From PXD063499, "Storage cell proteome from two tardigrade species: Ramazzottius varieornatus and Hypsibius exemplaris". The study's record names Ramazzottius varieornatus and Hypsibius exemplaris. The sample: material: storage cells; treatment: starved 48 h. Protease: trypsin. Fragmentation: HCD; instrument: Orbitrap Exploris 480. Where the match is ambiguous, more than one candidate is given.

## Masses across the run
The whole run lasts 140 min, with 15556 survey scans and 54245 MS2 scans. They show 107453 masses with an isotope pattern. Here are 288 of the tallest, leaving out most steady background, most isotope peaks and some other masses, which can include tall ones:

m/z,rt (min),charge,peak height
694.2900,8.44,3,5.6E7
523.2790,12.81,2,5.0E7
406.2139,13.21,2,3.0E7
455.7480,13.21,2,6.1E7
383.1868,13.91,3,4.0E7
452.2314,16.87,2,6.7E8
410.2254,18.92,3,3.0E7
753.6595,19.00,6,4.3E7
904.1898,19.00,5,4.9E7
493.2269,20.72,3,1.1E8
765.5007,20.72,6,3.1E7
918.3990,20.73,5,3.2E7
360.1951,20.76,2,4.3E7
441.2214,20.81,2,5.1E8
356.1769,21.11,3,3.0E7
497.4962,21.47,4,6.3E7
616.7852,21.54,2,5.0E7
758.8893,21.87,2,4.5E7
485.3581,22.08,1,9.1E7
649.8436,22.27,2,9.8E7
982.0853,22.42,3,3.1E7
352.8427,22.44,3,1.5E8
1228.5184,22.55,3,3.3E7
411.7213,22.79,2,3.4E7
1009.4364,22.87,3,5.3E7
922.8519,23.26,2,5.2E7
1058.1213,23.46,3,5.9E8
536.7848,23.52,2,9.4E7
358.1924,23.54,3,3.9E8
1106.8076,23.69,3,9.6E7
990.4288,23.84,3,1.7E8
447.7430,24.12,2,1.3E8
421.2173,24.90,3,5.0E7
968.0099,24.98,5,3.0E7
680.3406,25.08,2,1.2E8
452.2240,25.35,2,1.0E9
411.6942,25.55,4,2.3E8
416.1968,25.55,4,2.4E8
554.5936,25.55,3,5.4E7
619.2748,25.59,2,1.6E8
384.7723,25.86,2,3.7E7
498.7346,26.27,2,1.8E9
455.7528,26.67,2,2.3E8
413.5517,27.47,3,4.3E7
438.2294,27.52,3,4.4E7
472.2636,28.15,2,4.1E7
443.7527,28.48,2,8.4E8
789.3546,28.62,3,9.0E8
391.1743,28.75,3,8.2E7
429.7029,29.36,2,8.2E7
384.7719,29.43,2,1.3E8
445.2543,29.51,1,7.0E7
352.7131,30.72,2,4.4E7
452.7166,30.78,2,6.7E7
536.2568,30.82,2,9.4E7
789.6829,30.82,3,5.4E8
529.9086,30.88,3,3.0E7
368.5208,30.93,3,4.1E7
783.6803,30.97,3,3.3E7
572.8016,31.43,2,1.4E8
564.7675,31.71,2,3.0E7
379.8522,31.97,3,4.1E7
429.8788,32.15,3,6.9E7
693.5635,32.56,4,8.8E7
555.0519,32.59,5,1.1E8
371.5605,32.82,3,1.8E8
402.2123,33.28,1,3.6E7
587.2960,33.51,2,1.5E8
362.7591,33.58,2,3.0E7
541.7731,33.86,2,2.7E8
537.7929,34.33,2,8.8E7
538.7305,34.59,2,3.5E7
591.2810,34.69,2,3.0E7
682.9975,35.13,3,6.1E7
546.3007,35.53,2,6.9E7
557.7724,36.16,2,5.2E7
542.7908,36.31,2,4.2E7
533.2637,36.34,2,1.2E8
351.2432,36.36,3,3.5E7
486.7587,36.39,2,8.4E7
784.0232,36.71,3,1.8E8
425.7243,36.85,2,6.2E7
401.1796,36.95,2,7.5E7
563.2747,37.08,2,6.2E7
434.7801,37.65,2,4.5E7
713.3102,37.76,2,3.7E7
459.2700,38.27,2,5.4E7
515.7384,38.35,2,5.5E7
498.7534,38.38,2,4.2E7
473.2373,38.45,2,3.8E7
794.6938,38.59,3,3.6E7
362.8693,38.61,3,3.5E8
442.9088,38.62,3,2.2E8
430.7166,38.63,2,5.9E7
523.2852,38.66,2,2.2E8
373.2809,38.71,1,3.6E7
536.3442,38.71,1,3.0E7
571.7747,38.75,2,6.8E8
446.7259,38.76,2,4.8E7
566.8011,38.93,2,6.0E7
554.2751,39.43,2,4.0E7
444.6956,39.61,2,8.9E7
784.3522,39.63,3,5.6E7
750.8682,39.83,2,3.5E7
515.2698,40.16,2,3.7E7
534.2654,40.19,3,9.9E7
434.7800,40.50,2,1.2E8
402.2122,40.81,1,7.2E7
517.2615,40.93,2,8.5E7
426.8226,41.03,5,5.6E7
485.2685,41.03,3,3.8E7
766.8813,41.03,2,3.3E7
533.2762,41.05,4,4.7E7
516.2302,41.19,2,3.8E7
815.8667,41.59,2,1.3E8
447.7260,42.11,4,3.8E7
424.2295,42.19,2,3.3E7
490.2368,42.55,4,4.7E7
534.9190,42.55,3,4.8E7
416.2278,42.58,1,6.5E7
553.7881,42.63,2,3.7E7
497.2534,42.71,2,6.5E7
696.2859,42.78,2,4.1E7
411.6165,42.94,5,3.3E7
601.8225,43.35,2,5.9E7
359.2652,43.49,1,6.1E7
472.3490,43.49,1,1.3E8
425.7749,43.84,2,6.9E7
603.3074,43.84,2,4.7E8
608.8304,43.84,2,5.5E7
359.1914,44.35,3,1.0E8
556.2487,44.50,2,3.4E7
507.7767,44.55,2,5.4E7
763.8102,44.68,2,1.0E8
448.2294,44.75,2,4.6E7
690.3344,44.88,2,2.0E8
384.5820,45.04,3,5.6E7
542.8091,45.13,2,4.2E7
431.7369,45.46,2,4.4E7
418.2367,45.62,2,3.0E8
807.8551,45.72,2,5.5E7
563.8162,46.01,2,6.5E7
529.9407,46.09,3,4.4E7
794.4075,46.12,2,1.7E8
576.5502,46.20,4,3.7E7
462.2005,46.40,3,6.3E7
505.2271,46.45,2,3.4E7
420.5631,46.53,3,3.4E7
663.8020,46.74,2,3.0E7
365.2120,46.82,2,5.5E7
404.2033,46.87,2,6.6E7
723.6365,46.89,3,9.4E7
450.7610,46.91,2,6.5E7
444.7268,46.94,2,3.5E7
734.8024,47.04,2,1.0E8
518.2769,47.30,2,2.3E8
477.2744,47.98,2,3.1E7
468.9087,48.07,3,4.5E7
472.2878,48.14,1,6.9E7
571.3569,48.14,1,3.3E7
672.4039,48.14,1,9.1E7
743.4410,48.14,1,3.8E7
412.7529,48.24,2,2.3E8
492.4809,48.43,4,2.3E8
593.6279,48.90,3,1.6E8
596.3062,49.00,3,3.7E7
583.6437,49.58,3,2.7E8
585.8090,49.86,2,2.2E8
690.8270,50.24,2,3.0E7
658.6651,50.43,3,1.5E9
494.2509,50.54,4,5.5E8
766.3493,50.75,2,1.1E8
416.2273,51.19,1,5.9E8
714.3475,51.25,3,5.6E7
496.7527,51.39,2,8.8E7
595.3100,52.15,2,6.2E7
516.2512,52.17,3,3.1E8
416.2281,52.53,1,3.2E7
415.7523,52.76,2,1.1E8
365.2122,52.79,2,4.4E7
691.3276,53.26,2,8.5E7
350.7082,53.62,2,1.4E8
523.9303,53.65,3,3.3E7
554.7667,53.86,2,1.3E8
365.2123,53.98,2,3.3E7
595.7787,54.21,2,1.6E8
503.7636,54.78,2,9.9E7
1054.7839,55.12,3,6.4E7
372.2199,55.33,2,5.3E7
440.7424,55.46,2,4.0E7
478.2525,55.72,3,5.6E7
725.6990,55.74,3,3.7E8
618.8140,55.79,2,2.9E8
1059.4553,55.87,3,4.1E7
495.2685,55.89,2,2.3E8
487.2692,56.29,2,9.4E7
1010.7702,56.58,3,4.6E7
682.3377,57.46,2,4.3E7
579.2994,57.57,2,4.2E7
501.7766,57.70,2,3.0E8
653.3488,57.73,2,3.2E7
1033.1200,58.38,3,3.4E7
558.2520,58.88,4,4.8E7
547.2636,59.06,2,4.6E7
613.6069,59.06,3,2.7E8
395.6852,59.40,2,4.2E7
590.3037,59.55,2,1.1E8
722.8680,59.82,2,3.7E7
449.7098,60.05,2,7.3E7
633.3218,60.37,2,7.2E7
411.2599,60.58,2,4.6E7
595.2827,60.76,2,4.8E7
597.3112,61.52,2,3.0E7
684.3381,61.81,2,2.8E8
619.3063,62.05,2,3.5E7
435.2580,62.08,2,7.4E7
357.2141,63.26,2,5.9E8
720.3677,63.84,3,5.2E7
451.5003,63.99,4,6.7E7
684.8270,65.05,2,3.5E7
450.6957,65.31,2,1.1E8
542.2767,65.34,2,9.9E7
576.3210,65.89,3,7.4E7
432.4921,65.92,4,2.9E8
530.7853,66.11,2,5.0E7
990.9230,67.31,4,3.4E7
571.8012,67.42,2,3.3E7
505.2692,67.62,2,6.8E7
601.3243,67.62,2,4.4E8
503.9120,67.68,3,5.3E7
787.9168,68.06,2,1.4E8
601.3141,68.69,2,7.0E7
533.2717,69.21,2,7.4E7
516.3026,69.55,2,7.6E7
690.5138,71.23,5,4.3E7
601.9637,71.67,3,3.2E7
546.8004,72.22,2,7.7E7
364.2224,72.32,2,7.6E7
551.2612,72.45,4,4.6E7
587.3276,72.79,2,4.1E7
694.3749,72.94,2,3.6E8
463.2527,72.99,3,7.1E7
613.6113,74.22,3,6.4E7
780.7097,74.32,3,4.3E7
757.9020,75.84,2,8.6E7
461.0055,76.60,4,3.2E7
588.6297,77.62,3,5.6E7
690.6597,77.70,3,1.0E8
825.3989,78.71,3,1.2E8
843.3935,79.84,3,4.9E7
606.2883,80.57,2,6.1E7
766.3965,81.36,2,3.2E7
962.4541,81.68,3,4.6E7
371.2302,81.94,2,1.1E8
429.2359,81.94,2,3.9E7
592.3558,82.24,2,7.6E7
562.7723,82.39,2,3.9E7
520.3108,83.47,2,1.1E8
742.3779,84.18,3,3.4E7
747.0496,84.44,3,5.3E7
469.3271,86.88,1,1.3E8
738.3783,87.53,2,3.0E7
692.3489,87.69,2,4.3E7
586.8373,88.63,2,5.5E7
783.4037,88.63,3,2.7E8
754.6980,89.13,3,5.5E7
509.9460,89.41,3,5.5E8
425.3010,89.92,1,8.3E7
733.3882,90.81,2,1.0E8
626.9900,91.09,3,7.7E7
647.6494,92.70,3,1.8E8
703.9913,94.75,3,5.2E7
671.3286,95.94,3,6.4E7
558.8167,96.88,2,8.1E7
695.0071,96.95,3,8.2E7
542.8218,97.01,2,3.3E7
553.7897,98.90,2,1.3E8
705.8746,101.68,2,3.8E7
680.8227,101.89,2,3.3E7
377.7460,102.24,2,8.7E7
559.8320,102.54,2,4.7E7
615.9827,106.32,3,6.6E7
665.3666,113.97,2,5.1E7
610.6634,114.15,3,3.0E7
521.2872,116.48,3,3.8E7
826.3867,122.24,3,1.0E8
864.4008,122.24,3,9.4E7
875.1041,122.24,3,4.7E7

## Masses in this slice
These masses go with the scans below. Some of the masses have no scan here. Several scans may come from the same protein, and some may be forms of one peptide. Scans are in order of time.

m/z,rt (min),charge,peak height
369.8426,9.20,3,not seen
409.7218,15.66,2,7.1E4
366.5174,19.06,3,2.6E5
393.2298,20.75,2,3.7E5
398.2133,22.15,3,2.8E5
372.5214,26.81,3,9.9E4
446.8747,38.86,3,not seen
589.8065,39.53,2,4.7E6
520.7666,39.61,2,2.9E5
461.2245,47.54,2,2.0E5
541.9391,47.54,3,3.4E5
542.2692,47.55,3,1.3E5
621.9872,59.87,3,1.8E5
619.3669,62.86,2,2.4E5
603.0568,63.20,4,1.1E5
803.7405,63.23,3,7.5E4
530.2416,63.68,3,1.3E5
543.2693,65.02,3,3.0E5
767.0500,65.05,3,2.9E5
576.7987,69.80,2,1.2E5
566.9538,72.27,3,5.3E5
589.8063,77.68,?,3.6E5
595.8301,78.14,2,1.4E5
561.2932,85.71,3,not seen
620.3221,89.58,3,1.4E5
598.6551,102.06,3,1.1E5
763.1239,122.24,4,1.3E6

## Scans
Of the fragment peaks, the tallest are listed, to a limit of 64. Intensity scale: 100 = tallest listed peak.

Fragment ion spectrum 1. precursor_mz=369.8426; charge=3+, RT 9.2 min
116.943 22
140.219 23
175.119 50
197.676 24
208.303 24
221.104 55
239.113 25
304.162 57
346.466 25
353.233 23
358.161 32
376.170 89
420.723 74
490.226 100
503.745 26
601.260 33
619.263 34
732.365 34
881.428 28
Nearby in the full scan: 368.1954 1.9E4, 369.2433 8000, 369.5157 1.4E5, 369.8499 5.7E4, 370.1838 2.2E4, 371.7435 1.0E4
Sequence: THHIEGEER - strong, 95%
Protein: Cadherin domain-containing protein (RvY_03526-1, A0A1D1US49)
Peak identities: 175.119 y1, 221.104 b2-H2O, 239.113 b2, 304.162 y2, 358.161 b3-H2O, 376.170 b3, 490.226 y4, 503.745 y8++, 601.260 y5-H2O, 619.263 y5, 732.365 y6

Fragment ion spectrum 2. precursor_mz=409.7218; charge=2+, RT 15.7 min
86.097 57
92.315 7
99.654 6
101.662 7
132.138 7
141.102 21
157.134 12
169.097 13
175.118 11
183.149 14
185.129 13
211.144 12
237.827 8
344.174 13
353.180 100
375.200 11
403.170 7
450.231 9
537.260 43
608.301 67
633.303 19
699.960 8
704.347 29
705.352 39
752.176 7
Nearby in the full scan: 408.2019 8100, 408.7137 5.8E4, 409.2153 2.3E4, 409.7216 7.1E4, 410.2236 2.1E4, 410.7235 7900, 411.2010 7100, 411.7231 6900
Sequence: LPASSTSR - strong, 90%
Protein: ZP domain-containing protein (RvY_02061-1, A0A1D1UQH0)
Peak identities: 86.097 immonium L/I, 141.102 internal-PA-CO, 169.097 internal-PA, 175.118 y1, 183.149 a2, 211.144 b2, 344.174 y7-H2O++, 353.180 y7++, 450.231 y4, 537.260 y5, 608.301 y6, 705.352 y7

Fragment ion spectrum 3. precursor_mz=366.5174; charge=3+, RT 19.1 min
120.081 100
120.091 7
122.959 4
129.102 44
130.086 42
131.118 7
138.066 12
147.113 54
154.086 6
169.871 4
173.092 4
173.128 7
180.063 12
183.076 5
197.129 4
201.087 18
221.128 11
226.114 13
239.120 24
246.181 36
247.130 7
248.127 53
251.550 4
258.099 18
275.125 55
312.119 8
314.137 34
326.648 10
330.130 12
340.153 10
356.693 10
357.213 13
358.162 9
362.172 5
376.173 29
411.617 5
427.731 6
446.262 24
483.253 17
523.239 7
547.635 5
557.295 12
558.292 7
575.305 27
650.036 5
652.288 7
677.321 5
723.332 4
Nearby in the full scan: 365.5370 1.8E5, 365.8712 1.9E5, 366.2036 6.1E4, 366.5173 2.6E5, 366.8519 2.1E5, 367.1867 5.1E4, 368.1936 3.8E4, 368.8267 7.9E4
Sequence: HHTFEAEVK - very strong, 99%
Protein: Spectrin beta chain (RvY_10260-1, A0A1D1VL71)
Peak identities: 120.081 immonium F, 129.102 y1-H2O, 130.086 y1-NH3, 138.066 b2++, 147.113 y1, 173.092 internal-EA-CO, 183.076 internal-EA-H2O, 201.087 internal-EA, 246.181 y2, 247.130 a2, 275.125 b2, 312.119 internal-EAE-H2O, 326.648 b5++, 330.130 internal-EAE, 357.213 y3-H2O, 358.162 b3-H2O, 376.173 b3, 446.262 y4, 523.239 b4, 557.295 y5-H2O, 575.305 y5, 652.288 b5, 723.332 b6

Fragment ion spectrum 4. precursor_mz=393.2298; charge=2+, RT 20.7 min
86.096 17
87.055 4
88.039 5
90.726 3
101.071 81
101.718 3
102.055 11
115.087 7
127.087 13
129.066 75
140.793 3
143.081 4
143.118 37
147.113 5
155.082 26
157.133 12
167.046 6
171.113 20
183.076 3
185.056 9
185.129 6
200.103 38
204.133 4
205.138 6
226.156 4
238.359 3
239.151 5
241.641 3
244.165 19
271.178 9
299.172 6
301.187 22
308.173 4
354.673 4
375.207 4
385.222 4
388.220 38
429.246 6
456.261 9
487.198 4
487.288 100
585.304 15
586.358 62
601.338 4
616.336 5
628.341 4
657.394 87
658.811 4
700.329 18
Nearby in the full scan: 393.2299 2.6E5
Sequence: GAAVVSGPK - very strong, 99%
Protein: ZP domain-containing protein (RvY_02061-1, A0A1D1UQH0)
Peak identities: 101.071 a2, 115.087 internal-AA-CO, 127.087 internal-GP-CO, 129.066 b2, 143.081 internal-AA, 143.118 internal-AV-CO, 147.113 y1, 155.082 internal-GP, 171.113 internal-AV, 200.103 b3, 226.156 y2-H2O, 244.165 y2, 271.178 a4, 299.172 b4, 301.187 y3, 388.220 y4, 487.288 y5, 586.358 y6, 657.394 y7

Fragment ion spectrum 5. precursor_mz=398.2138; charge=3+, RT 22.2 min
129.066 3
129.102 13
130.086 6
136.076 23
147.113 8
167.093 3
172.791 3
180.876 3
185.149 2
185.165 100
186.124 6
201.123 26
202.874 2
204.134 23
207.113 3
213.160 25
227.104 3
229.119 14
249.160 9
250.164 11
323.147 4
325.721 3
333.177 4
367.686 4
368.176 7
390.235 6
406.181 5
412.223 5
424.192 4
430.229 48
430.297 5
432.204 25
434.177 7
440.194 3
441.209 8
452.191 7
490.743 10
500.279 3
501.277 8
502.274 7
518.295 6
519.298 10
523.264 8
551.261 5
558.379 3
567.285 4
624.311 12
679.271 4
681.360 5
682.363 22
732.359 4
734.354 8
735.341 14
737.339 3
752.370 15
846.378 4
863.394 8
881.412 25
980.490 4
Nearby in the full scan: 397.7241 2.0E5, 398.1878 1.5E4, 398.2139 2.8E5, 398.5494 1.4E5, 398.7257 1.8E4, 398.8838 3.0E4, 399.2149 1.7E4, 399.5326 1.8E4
Sequence: VLVEQGHPEGK - very strong, 99%
Protein: Spectrin beta chain (RvY_10260-1, A0A1D1VL71)
Peak identities: 129.102 y1-H2O, 130.086 y1-NH3, 147.113 y1, 167.093 y3++, 185.165 a2, 186.124 y2-H2O, 201.123 internal-VE-CO, 204.134 y2, 213.160 b2, 227.104 internal-PE, 229.119 internal-VE, 323.147 internal-QGH, 333.177 y3, 367.686 y7-H2O++, 368.176 y7-NH3++, 412.223 y4-H2O, 430.229 y4, 432.204 y8-H2O++, 441.209 y8++, 452.191 internal-EQGH, 490.743 y9++, 567.285 y5, 624.311 y6, 734.354 y7-H2O, 735.341 y7-NH3, 752.370 y7, 863.394 y8-H2O, 881.412 y8, 980.490 y9

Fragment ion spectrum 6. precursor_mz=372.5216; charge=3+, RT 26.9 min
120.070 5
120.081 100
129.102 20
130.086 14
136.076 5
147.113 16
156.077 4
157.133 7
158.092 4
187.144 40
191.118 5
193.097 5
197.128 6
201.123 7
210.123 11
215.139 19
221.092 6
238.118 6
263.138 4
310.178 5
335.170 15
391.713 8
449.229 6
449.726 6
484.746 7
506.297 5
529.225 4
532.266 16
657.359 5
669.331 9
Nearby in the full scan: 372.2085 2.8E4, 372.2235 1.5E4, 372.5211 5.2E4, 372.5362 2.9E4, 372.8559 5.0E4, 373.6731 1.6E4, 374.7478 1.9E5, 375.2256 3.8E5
Sequence: FADLHGQAEK - strong, 95%
Protein: Spectrin beta chain (RvY_10260-1, A0A1D1VL71)
Peak identities: 120.081 immonium F, 129.102 y1-H2O, 130.086 y1-NH3, 147.113 y1, 191.118 a2, 335.170 y6++, 391.713 y7++, 449.229 y8++, 449.726 y8++ 13C, 484.746 y9++, 532.266 y5, 669.331 y6

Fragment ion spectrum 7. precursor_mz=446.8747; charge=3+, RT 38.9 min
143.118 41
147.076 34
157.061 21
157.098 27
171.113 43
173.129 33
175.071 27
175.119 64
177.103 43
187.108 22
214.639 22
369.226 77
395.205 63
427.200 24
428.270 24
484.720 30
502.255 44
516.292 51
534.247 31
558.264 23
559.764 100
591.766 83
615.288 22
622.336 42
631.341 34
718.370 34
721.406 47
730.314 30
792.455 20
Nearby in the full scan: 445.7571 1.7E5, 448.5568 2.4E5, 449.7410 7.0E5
Sequence: GVDVDYM(ox)DRPR - strong, 85%
Protein: Spectrin beta chain (RvY_10260-1, A0A1D1VL71)
Peak identities: 157.098 b2, 175.119 y1, 214.639 y3++, 395.205 y6-CH4SO++, 427.200 y6++, 428.270 y3, 484.720 y7++, 502.255 y8-CH4SO++, 534.247 y8++, 559.764 y9-CH4SO++, 591.766 y9++

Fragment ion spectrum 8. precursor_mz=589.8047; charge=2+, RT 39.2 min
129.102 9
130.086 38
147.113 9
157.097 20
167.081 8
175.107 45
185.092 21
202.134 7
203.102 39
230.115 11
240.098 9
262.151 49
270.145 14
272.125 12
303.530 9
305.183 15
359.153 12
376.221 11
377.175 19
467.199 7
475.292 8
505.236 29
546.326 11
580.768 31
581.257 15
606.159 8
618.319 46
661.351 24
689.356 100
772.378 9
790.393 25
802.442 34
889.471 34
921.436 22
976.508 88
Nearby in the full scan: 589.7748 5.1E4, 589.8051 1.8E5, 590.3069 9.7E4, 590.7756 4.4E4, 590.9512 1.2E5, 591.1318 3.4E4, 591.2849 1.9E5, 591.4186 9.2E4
Sequence: TTSSLAIQDSR - very strong, 99%
Protein: Spectrin beta chain (RvY_10260-1, A0A1D1VL71)
Peak identities: 175.107 a2, 185.092 b2-H2O, 203.102 b2, 262.151 y2, 272.125 b3-H2O, 359.153 b4-H2O, 377.175 y3, 505.236 y4, 618.319 y5, 689.356 y6, 889.471 y8, 976.508 y9

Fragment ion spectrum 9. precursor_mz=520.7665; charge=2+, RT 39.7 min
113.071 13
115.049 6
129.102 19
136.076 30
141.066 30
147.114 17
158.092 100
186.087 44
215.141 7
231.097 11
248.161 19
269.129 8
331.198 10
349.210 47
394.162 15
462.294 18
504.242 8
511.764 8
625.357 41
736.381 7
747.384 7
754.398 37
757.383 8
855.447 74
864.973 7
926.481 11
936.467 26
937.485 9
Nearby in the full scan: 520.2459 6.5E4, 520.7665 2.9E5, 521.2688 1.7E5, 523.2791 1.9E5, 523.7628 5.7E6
Sequence: NATEYITTK - very strong, 99%
Protein: Spectrin beta chain (RvY_10260-1, A0A1D1VL71)
Peak identities: 129.102 y1-H2O, 136.076 immonium Y, 147.114 y1, 158.092 a2, 186.087 b2, 215.141 internal-IT, 231.097 internal-TE, 248.161 y2, 269.129 b3-H2O, 331.198 y3-H2O, 349.210 y3, 394.162 internal-TEY, 462.294 y4, 511.764 p-H2O++, 625.357 y5, 754.398 y6, 855.447 y7, 926.481 y8

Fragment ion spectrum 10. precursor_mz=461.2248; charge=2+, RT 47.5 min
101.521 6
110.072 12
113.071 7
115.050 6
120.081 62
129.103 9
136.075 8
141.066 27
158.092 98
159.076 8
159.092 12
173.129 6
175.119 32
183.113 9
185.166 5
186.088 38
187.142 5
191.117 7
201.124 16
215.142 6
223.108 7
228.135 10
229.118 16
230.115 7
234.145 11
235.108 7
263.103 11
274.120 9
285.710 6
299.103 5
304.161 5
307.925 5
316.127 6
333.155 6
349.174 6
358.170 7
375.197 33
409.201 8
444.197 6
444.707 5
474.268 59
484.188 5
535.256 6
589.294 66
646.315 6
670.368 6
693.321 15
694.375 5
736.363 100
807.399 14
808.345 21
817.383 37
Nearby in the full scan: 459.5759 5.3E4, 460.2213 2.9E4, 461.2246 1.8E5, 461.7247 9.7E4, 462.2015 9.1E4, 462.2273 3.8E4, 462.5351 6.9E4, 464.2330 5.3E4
Sequence: NAFDVAER - very strong, 99%
Protein: Spectrin beta chain (RvY_10260-1, A0A1D1VL71)
Peak identities: 120.081 immonium F, 158.092 a2, 175.119 y1, 186.088 b2, 235.108 internal-FD-CO, 263.103 internal-FD, 304.161 y2, 316.127 b3-NH3, 333.155 b3, 358.170 y3-NH3, 375.197 y3, 474.268 y4, 589.294 y5, 736.363 y6, 807.399 y7

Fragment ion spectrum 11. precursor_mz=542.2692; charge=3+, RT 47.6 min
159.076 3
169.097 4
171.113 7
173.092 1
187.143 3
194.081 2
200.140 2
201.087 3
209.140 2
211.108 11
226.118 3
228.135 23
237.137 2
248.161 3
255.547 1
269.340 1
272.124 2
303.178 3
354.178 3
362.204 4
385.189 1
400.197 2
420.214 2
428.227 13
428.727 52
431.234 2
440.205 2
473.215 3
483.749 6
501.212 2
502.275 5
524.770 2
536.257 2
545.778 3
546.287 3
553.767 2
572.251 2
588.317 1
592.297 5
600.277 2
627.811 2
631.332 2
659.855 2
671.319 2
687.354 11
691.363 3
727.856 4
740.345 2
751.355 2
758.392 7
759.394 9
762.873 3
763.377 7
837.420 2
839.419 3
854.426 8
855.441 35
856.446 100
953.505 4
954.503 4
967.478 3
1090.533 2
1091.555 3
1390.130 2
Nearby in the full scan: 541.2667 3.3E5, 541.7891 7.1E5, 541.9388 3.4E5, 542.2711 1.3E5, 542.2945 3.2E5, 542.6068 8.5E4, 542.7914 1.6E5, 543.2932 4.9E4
Sequence: VAEAYHVYVTENTK as its M+1 isotope - strong, 90%
Protein: Cadherin domain-containing protein (RvY_03526-1, A0A1D1US49)
Peak identities: 171.113 b2, 173.092 y3-NH3++, 248.161 y2, 362.204 y3, 536.257 p-NH3+++, 545.778 y9++, 592.297 y5, 671.319 b6, 691.363 y6, 762.873 y13++, 763.377 y13++ 13C, 854.426 y7, 953.505 y8, 954.503 y8 13C

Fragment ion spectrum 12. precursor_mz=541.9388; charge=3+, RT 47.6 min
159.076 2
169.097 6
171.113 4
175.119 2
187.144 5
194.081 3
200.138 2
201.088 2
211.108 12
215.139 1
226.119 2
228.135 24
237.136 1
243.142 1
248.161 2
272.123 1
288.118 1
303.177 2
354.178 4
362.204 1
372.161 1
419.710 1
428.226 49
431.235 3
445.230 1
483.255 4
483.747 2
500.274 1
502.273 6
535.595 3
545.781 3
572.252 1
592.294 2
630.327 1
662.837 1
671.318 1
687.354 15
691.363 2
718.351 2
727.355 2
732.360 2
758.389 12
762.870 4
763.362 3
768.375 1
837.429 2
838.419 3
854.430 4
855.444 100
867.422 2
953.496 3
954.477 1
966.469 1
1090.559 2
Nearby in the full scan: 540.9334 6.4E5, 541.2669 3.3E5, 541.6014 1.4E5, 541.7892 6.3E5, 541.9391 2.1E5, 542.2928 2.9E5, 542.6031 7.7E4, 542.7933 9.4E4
Sequence: VAEAYHVYVTENTK - strong, 90%
Protein: Cadherin domain-containing protein (RvY_03526-1, A0A1D1US49)
Peak identities: 171.113 b2, 248.161 y2, 362.204 y3, 545.781 y9++, 592.294 y5, 662.837 y11++, 671.318 b6, 691.363 y6, 718.351 y12-H2O++, 727.355 y12++, 762.870 y13++, 854.430 y7, 953.496 y8, 1090.559 y9

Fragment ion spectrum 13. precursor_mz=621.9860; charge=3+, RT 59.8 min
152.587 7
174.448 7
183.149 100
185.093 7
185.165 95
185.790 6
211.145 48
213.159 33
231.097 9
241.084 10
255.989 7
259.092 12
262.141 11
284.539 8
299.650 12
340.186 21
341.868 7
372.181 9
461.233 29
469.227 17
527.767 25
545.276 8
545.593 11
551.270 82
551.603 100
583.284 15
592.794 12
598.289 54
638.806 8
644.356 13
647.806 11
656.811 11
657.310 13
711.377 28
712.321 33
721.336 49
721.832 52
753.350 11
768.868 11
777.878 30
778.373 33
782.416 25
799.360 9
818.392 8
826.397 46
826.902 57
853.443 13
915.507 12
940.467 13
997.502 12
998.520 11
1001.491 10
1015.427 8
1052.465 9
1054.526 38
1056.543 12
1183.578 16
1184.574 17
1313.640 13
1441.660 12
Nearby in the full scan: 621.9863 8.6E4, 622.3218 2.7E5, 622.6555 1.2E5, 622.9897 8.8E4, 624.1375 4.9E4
Sequence: VLPLEEEGGSAALHAQDK - very strong, 99%
Protein: Cadherin domain-containing protein (RvY_03526-1, A0A1D1US49)
Peak identities: 183.149 internal-LP-CO, 185.165 a2, 211.145 internal-LP, 213.159 b2, 231.097 internal-EE-CO, 241.084 internal-EE-H2O, 259.092 internal-EE, 262.141 y2, 299.650 y5++, 340.186 internal-PLE, 372.181 y3-H2O, 461.233 y4, 469.227 internal-PLEE, 527.767 y11++, 551.270 y16+++, 551.603 y16+++ 13C, 583.284 y12-H2O++, 598.289 y5, 647.806 y13-H2O++, 656.811 y13++, 657.310 y13++ 13C, 711.377 y6, 712.321 y14-H2O++, 721.336 y14++, 721.832 y14++ 13C, 768.868 y15-H2O++, 777.878 y15++, 782.416 y7, 826.397 y16++, 826.902 y16++ 13C, 853.443 y8, 940.467 y9, 997.502 y10, 1054.526 y11, 1183.578 y12, 1184.574 y12 13C, 1441.660 y14

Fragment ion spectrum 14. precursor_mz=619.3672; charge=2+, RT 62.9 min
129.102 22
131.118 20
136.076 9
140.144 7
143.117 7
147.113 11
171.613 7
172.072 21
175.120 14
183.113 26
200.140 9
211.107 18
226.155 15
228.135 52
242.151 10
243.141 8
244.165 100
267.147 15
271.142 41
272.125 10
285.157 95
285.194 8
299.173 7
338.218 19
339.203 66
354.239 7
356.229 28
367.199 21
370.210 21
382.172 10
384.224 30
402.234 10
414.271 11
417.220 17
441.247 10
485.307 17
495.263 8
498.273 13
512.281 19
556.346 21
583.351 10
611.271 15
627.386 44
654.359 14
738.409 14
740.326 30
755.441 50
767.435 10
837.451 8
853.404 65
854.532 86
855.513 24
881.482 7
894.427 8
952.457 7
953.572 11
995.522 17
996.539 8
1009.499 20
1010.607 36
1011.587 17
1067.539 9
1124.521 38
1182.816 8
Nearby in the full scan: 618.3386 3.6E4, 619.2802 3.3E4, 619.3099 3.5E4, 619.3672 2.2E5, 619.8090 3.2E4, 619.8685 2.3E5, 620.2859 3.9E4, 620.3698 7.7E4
Sequence: LNGVVQAAAGIPK - very strong, 99%
Protein: ZP domain-containing protein (RvY_02061-1, A0A1D1UQH0)
Peak identities: 129.102 y1-H2O, 147.113 y1, 200.140 a2, 211.107 b2-NH3, 226.155 y2-H2O, 228.135 b2, 242.151 internal-AGI, 244.165 y2, 267.147 b3-H2O, 271.142 internal-NGV, 285.157 b3, 299.173 internal-VQA, 339.203 internal-AGIP, 356.229 a4, 367.199 b4-NH3, 370.210 internal-NGVV, 384.224 b4, 414.271 y4, 485.307 y5, 556.346 y6, 627.386 y7, 738.409 y8-NH3, 755.441 y8, 881.482 b10, 953.572 y10, 1010.607 y11

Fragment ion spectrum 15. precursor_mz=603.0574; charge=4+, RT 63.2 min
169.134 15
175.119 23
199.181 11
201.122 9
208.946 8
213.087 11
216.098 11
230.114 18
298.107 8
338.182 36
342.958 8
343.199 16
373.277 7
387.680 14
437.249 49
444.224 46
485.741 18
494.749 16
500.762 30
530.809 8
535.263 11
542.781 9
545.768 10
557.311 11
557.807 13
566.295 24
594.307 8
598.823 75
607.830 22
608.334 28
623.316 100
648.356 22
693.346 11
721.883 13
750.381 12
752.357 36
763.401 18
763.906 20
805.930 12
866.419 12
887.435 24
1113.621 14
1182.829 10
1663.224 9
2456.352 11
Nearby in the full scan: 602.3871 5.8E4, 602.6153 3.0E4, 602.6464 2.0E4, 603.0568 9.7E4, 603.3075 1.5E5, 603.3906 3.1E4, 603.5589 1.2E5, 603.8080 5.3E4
Sequence: ILHEAEGHIITVETNEGEVYR - very strong, 99%
Protein: Small nuclear ribonucleoprotein Sm D3 (RvY_13697-1, A0A1D1VNU2)
Peak identities: 175.119 y1, 199.181 a2, 201.122 internal-TV, 216.098 internal-TN, 338.182 y2, 437.249 y3, 444.224 b8++, 500.762 b9++, 557.311 b10++, 566.295 y4, 598.823 b11-H2O++, 607.830 b11++, 608.334 b11++ 13C, 623.316 y5, 648.356 b12-H2O++, 693.346 b6, 721.883 b13++, 750.381 b7, 752.357 y6, 763.401 b14-H2O++, 763.906 b14-H2O++ 13C, 887.435 b8, 1113.621 b10

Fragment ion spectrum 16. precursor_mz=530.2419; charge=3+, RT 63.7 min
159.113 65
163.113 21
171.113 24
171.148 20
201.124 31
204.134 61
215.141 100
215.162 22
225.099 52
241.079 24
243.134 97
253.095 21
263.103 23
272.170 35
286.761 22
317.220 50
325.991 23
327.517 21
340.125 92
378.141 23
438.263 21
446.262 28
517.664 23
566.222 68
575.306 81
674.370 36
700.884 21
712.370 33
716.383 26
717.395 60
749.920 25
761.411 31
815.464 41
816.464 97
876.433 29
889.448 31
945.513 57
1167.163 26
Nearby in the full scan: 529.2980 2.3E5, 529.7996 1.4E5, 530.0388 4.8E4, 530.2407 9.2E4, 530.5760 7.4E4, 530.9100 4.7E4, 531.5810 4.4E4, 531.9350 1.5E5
Sequence: SHDPEFDSVEELGK - very strong, 99%
Protein: Spectrin beta chain (RvY_10260-1, A0A1D1VL71)
Peak identities: 159.113 y3++, 204.134 y2, 225.099 b2, 317.220 y3, 340.125 b3, 446.262 y4, 566.222 b5, 575.306 y5, 674.370 y6, 761.411 y7, 876.433 y8

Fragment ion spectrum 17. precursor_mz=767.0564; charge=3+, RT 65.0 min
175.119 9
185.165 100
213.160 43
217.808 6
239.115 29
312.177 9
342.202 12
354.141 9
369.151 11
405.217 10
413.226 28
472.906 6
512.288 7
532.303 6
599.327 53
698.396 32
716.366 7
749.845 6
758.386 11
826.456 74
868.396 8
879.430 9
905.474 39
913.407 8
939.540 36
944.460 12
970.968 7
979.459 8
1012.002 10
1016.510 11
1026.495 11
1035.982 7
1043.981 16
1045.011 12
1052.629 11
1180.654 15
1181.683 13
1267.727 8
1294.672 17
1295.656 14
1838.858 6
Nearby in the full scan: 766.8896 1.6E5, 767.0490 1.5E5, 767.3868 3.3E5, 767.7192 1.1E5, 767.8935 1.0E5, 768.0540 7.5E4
Sequence: LVEAEDNM(ox)NSQLIQVSVTHR - strong, 90%
Protein: Small nuclear ribonucleoprotein Sm D3 (RvY_13697-1, A0A1D1VNU2)
Peak identities: 175.119 y1, 185.165 a2, 213.160 b2, 239.115 internal-TH, 312.177 y2, 342.202 b3, 405.217 y7-NH3++, 413.226 y3, 512.288 y4, 599.327 y5, 698.396 y6, 826.456 y7, 879.430 y15++, 939.540 y8, 970.968 y17-NH3++, 979.459 y17++, 1012.002 y18-CH4SO++, 1043.981 y18++, 1052.629 y9, 1267.727 y11

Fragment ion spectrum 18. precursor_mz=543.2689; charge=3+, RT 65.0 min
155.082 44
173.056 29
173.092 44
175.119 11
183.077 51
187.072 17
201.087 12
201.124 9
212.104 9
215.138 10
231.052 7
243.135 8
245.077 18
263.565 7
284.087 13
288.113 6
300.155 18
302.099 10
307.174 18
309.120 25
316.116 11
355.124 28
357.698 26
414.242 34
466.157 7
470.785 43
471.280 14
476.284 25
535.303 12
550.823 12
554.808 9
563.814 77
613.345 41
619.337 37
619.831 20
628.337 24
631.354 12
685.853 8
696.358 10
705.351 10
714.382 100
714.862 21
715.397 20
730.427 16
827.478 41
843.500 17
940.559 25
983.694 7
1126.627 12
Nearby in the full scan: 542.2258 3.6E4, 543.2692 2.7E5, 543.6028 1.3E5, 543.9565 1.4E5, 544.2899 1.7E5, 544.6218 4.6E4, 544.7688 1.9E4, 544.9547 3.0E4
Sequence: EAGDEGELLTHSLTR - very strong, 99%
Protein: Spectrin beta chain (RvY_10260-1, A0A1D1VL71)
Peak identities: 173.056 internal-GD, 173.092 a2, 175.119 y1, 183.077 b2-H2O, 187.072 internal-EG, 201.087 b2, 201.124 internal-SL, 215.138 internal-LT, 243.135 internal-EL, 245.077 internal-DE, 284.087 internal-GDE-H2O, 300.155 internal-GEL, 302.099 internal-GDE, 307.174 y5++, 316.116 internal-EGE, 355.124 b4-H2O, 357.698 y6++, 414.242 y7++, 470.785 y8++, 476.284 y4, 535.303 y9++, 554.808 y10-H2O++, 563.814 y10++, 613.345 y5, 619.337 y11-H2O++, 619.831 y11-NH3++, 628.337 y11++, 685.853 y12++, 705.351 y13-H2O++, 714.382 y6, 827.478 y7, 940.559 y8, 1126.627 y10

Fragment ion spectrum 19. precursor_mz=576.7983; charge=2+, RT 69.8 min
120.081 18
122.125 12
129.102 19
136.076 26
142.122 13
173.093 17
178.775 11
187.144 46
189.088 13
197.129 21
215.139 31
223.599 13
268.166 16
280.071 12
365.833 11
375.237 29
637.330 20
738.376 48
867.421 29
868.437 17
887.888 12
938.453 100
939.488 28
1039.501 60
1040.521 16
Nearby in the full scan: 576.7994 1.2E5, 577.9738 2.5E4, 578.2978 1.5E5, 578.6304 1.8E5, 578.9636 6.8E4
Sequence: ITAETFDLSR - very strong, 99%
Protein: Uncharacterized protein (RvY_02281-1, A0A1D1UMJ2)
Peak identities: 120.081 immonium F, 173.093 internal-TA, 187.144 a2, 197.129 b2-H2O, 215.139 b2, 268.166 b3-H2O, 375.237 y3, 637.330 y5, 738.376 y6, 867.421 y7, 938.453 y8, 1039.501 y9

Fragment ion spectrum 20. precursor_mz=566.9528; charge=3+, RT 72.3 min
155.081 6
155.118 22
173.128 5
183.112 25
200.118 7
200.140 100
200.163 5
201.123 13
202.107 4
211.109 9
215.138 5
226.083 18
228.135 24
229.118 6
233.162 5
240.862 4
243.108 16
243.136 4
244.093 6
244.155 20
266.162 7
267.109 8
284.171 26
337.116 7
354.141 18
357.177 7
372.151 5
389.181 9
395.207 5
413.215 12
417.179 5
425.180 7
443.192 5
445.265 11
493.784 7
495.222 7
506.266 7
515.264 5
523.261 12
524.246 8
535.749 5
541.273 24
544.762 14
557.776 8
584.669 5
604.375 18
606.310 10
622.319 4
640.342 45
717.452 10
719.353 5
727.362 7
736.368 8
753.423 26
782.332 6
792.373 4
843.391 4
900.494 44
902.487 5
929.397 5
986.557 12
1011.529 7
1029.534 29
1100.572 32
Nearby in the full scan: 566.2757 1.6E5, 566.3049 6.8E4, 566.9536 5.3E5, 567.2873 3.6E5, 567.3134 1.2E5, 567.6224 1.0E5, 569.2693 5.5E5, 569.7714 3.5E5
Sequence: NLENQAEFLVQEHK - very strong, 99%
Protein: Spectrin beta chain (RvY_10260-1, A0A1D1VL71)
Peak identities: 200.140 a2, 211.109 b2-NH3, 215.138 internal-LE-CO, 226.083 internal-EN-H2O, 228.135 b2, 243.108 internal-NQ, 243.136 internal-LE, 244.093 internal-EN, 266.162 y2-H2O, 267.109 internal-EH, 284.171 y2, 354.141 internal-ENQ-H2O, 357.177 b3, 372.151 internal-ENQ, 395.207 y3-H2O, 413.215 y3, 443.192 internal-ENQA, 506.266 y8-H2O++, 523.261 y4-H2O, 524.246 y4-NH3, 541.273 y4, 606.310 y10-NH3++, 640.342 y5, 727.362 y12-H2O++, 736.368 y12++, 753.423 y6, 782.332 b7-NH3, 900.494 y7, 929.397 b8-NH3, 1011.529 y8-H2O, 1029.534 y8, 1100.572 y9

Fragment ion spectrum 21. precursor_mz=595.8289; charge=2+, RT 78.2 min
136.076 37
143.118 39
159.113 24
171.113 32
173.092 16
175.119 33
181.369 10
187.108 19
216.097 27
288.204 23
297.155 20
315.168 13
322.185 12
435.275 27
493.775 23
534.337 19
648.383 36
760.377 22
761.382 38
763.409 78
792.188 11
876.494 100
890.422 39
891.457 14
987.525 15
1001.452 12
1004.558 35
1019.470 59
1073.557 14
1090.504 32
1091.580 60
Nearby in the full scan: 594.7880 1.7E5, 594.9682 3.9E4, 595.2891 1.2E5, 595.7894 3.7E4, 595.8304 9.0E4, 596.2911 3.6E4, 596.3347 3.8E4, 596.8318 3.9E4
Sequence: VSQLDNVFIR - very strong, 99%
Protein: Small nuclear ribonucleoprotein Sm D3 (RvY_13697-1, A0A1D1VNU2)
Peak identities: 159.113 a2, 175.119 y1, 187.108 b2, 216.097 internal-SQ, 288.204 y2, 297.155 b3-H2O, 315.168 b3, 435.275 y3, 493.775 y8-H2O++, 534.337 y4, 648.383 y5, 763.409 y6, 876.494 y7, 987.525 y8-NH3, 1004.558 y8, 1091.580 y9

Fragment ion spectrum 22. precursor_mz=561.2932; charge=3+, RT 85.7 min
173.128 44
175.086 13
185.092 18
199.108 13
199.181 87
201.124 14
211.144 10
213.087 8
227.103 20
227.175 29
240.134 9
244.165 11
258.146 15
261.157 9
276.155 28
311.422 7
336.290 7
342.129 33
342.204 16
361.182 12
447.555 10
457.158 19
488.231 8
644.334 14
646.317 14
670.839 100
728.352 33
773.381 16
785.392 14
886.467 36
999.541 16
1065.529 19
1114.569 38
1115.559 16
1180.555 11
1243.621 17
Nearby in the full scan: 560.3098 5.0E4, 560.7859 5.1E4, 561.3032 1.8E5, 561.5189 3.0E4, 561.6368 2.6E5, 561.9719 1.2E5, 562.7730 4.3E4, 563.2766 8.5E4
Sequence: LLDPEDILERPDEK - very strong, 99%
Protein: Spectrin beta chain (RvY_10260-1, A0A1D1VL71)
Peak identities: 185.092 internal-DP-CO, 199.108 internal-PE-CO, 199.181 a2, 213.087 internal-DP, 227.103 internal-PE, 227.175 b2, 258.146 y2-H2O, 276.155 y2, 342.129 internal-DPE, 342.204 b3, 457.158 internal-DPED, 488.231 y4, 644.334 y5, 670.839 y11++, 728.352 y12++, 773.381 y6, 886.467 y7, 999.541 y8, 1114.569 y9, 1243.621 y10

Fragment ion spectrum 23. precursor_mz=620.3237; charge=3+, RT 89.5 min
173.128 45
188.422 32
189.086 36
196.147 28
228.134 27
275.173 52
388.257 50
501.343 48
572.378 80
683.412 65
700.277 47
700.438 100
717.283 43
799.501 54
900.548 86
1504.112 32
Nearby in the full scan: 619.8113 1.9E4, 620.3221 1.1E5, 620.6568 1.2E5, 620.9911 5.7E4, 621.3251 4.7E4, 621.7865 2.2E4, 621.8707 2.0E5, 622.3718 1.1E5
Sequence: STDNGQNLETVQALLQK - very strong, 99%
Protein: Spectrin beta chain (RvY_10260-1, A0A1D1VL71)
Peak identities: 189.086 b2, 228.134 internal-NL, 275.173 y2, 388.257 y3, 501.343 y4, 572.378 y5, 683.412 y6-NH3, 700.438 y6, 717.283 b7, 799.501 y7, 900.548 y8

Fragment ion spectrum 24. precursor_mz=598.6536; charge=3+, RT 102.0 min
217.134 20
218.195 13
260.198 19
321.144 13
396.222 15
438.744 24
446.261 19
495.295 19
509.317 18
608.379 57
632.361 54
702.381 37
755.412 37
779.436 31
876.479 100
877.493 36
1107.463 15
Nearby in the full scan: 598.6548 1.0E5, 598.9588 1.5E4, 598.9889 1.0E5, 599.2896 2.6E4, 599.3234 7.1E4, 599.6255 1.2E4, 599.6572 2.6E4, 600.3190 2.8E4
Sequence: IPQVAVM(ox)YPFSVGELK - very strong, 99%
Protein: Spectrin beta chain (RvY_10260-1, A0A1D1VL71)
Peak identities: 260.198 y2, 396.222 internal-PQVA, 438.744 y8++, 446.261 y4, 495.295 internal-PQVAV, 509.317 b5, 608.379 b6, 632.361 y6, 755.412 b7, 779.436 y7, 876.479 y8

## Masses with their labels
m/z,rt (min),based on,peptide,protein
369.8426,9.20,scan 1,THHIEGEER,Cadherin domain-containing protein (A0A1D1US49)
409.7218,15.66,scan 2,LPASSTSR,ZP domain-containing protein (A0A1D1UQH0)
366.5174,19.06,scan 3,HHTFEAEVK,Spectrin beta chain (A0A1D1VL71)
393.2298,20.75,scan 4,GAAVVSGPK,ZP domain-containing protein (A0A1D1UQH0)
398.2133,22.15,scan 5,VLVEQGHPEGK,Spectrin beta chain (A0A1D1VL71)
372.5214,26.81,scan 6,FADLHGQAEK,Spectrin beta chain (A0A1D1VL71)
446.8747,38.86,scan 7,GVDVDYM(ox)DRPR,Spectrin beta chain (A0A1D1VL71)
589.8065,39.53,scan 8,TTSSLAIQDSR,Spectrin beta chain (A0A1D1VL71)
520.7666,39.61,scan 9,NATEYITTK,Spectrin beta chain (A0A1D1VL71)
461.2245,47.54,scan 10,NAFDVAER,Spectrin beta chain (A0A1D1VL71)
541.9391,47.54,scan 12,VAEAYHVYVTENTK,Cadherin domain-containing protein (A0A1D1US49)
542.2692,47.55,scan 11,VAEAYHVYVTENTK as its M+1 isotope,Cadherin domain-containing protein (A0A1D1US49)
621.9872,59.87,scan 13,VLPLEEEGGSAALHAQDK,Cadherin domain-containing protein (A0A1D1US49)
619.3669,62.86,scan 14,LNGVVQAAAGIPK,ZP domain-containing protein (A0A1D1UQH0)
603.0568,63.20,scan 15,ILHEAEGHIITVETNEGEVYR,Small nuclear ribonucleoprotein Sm D3 (A0A1D1VNU2)
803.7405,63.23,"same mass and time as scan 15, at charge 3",ILHEAEGHIITVETNEGEVYR,Small nuclear ribonucleoprotein Sm D3 (A0A1D1VNU2)
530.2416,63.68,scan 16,SHDPEFDSVEELGK,Spectrin beta chain (A0A1D1VL71)
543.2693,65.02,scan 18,EAGDEGELLTHSLTR,Spectrin beta chain (A0A1D1VL71)
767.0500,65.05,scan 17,LVEAEDNM(ox)NSQLIQVSVTHR,Small nuclear ribonucleoprotein Sm D3 (A0A1D1VNU2)
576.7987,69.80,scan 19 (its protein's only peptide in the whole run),ITAETFDLSR,Uncharacterized protein (A0A1D1UMJ2) (rests on one peptide)
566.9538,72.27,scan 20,NLENQAEFLVQEHK,Spectrin beta chain (A0A1D1VL71)
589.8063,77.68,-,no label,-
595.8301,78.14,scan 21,VSQLDNVFIR,Small nuclear ribonucleoprotein Sm D3 (A0A1D1VNU2)
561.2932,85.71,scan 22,LLDPEDILERPDEK,Spectrin beta chain (A0A1D1VL71)
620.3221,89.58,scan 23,STDNGQNLETVQALLQK,Spectrin beta chain (A0A1D1VL71)
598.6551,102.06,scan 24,IPQVAVM(ox)YPFSVGELK,Spectrin beta chain (A0A1D1VL71)
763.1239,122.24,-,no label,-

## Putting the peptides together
- Scans 1, 11, 12 and 13: 3 peptides of Cadherin domain-containing protein (RvY_03526-1, A0A1D1US49). These scans cover residues 41-63 and 73-90 of its 1203 residues.
- Scans 2, 4 and 14: 3 peptides of ZP domain-containing protein (RvY_02061-1, A0A1D1UQH0). These scans cover residues 1059-1067, 1080-1092 and 1637-1644 of its 1769 residues.
- Scans 3, 5, 6, 7, 8, 9, 10, 16, 18, 20, 22, 23 and 24: 13 peptides of Spectrin beta chain (RvY_10260-1, A0A1D1VL71). These scans cover residues 217-224, 231-244, 533-549, 577-591, 825-840, 1065-1073, 1212-1225, 1366-1375, 1766-1776, 2177-2190, 2268-2276 and 2923-2944 of its 3003 residues.
- Scans 15, 17 and 21: 3 peptides of Small nuclear ribonucleoprotein Sm D3 (RvY_13697-1, A0A1D1VNU2). These scans cover residues 9-29, 32-51 and 55-64 of its 134 residues.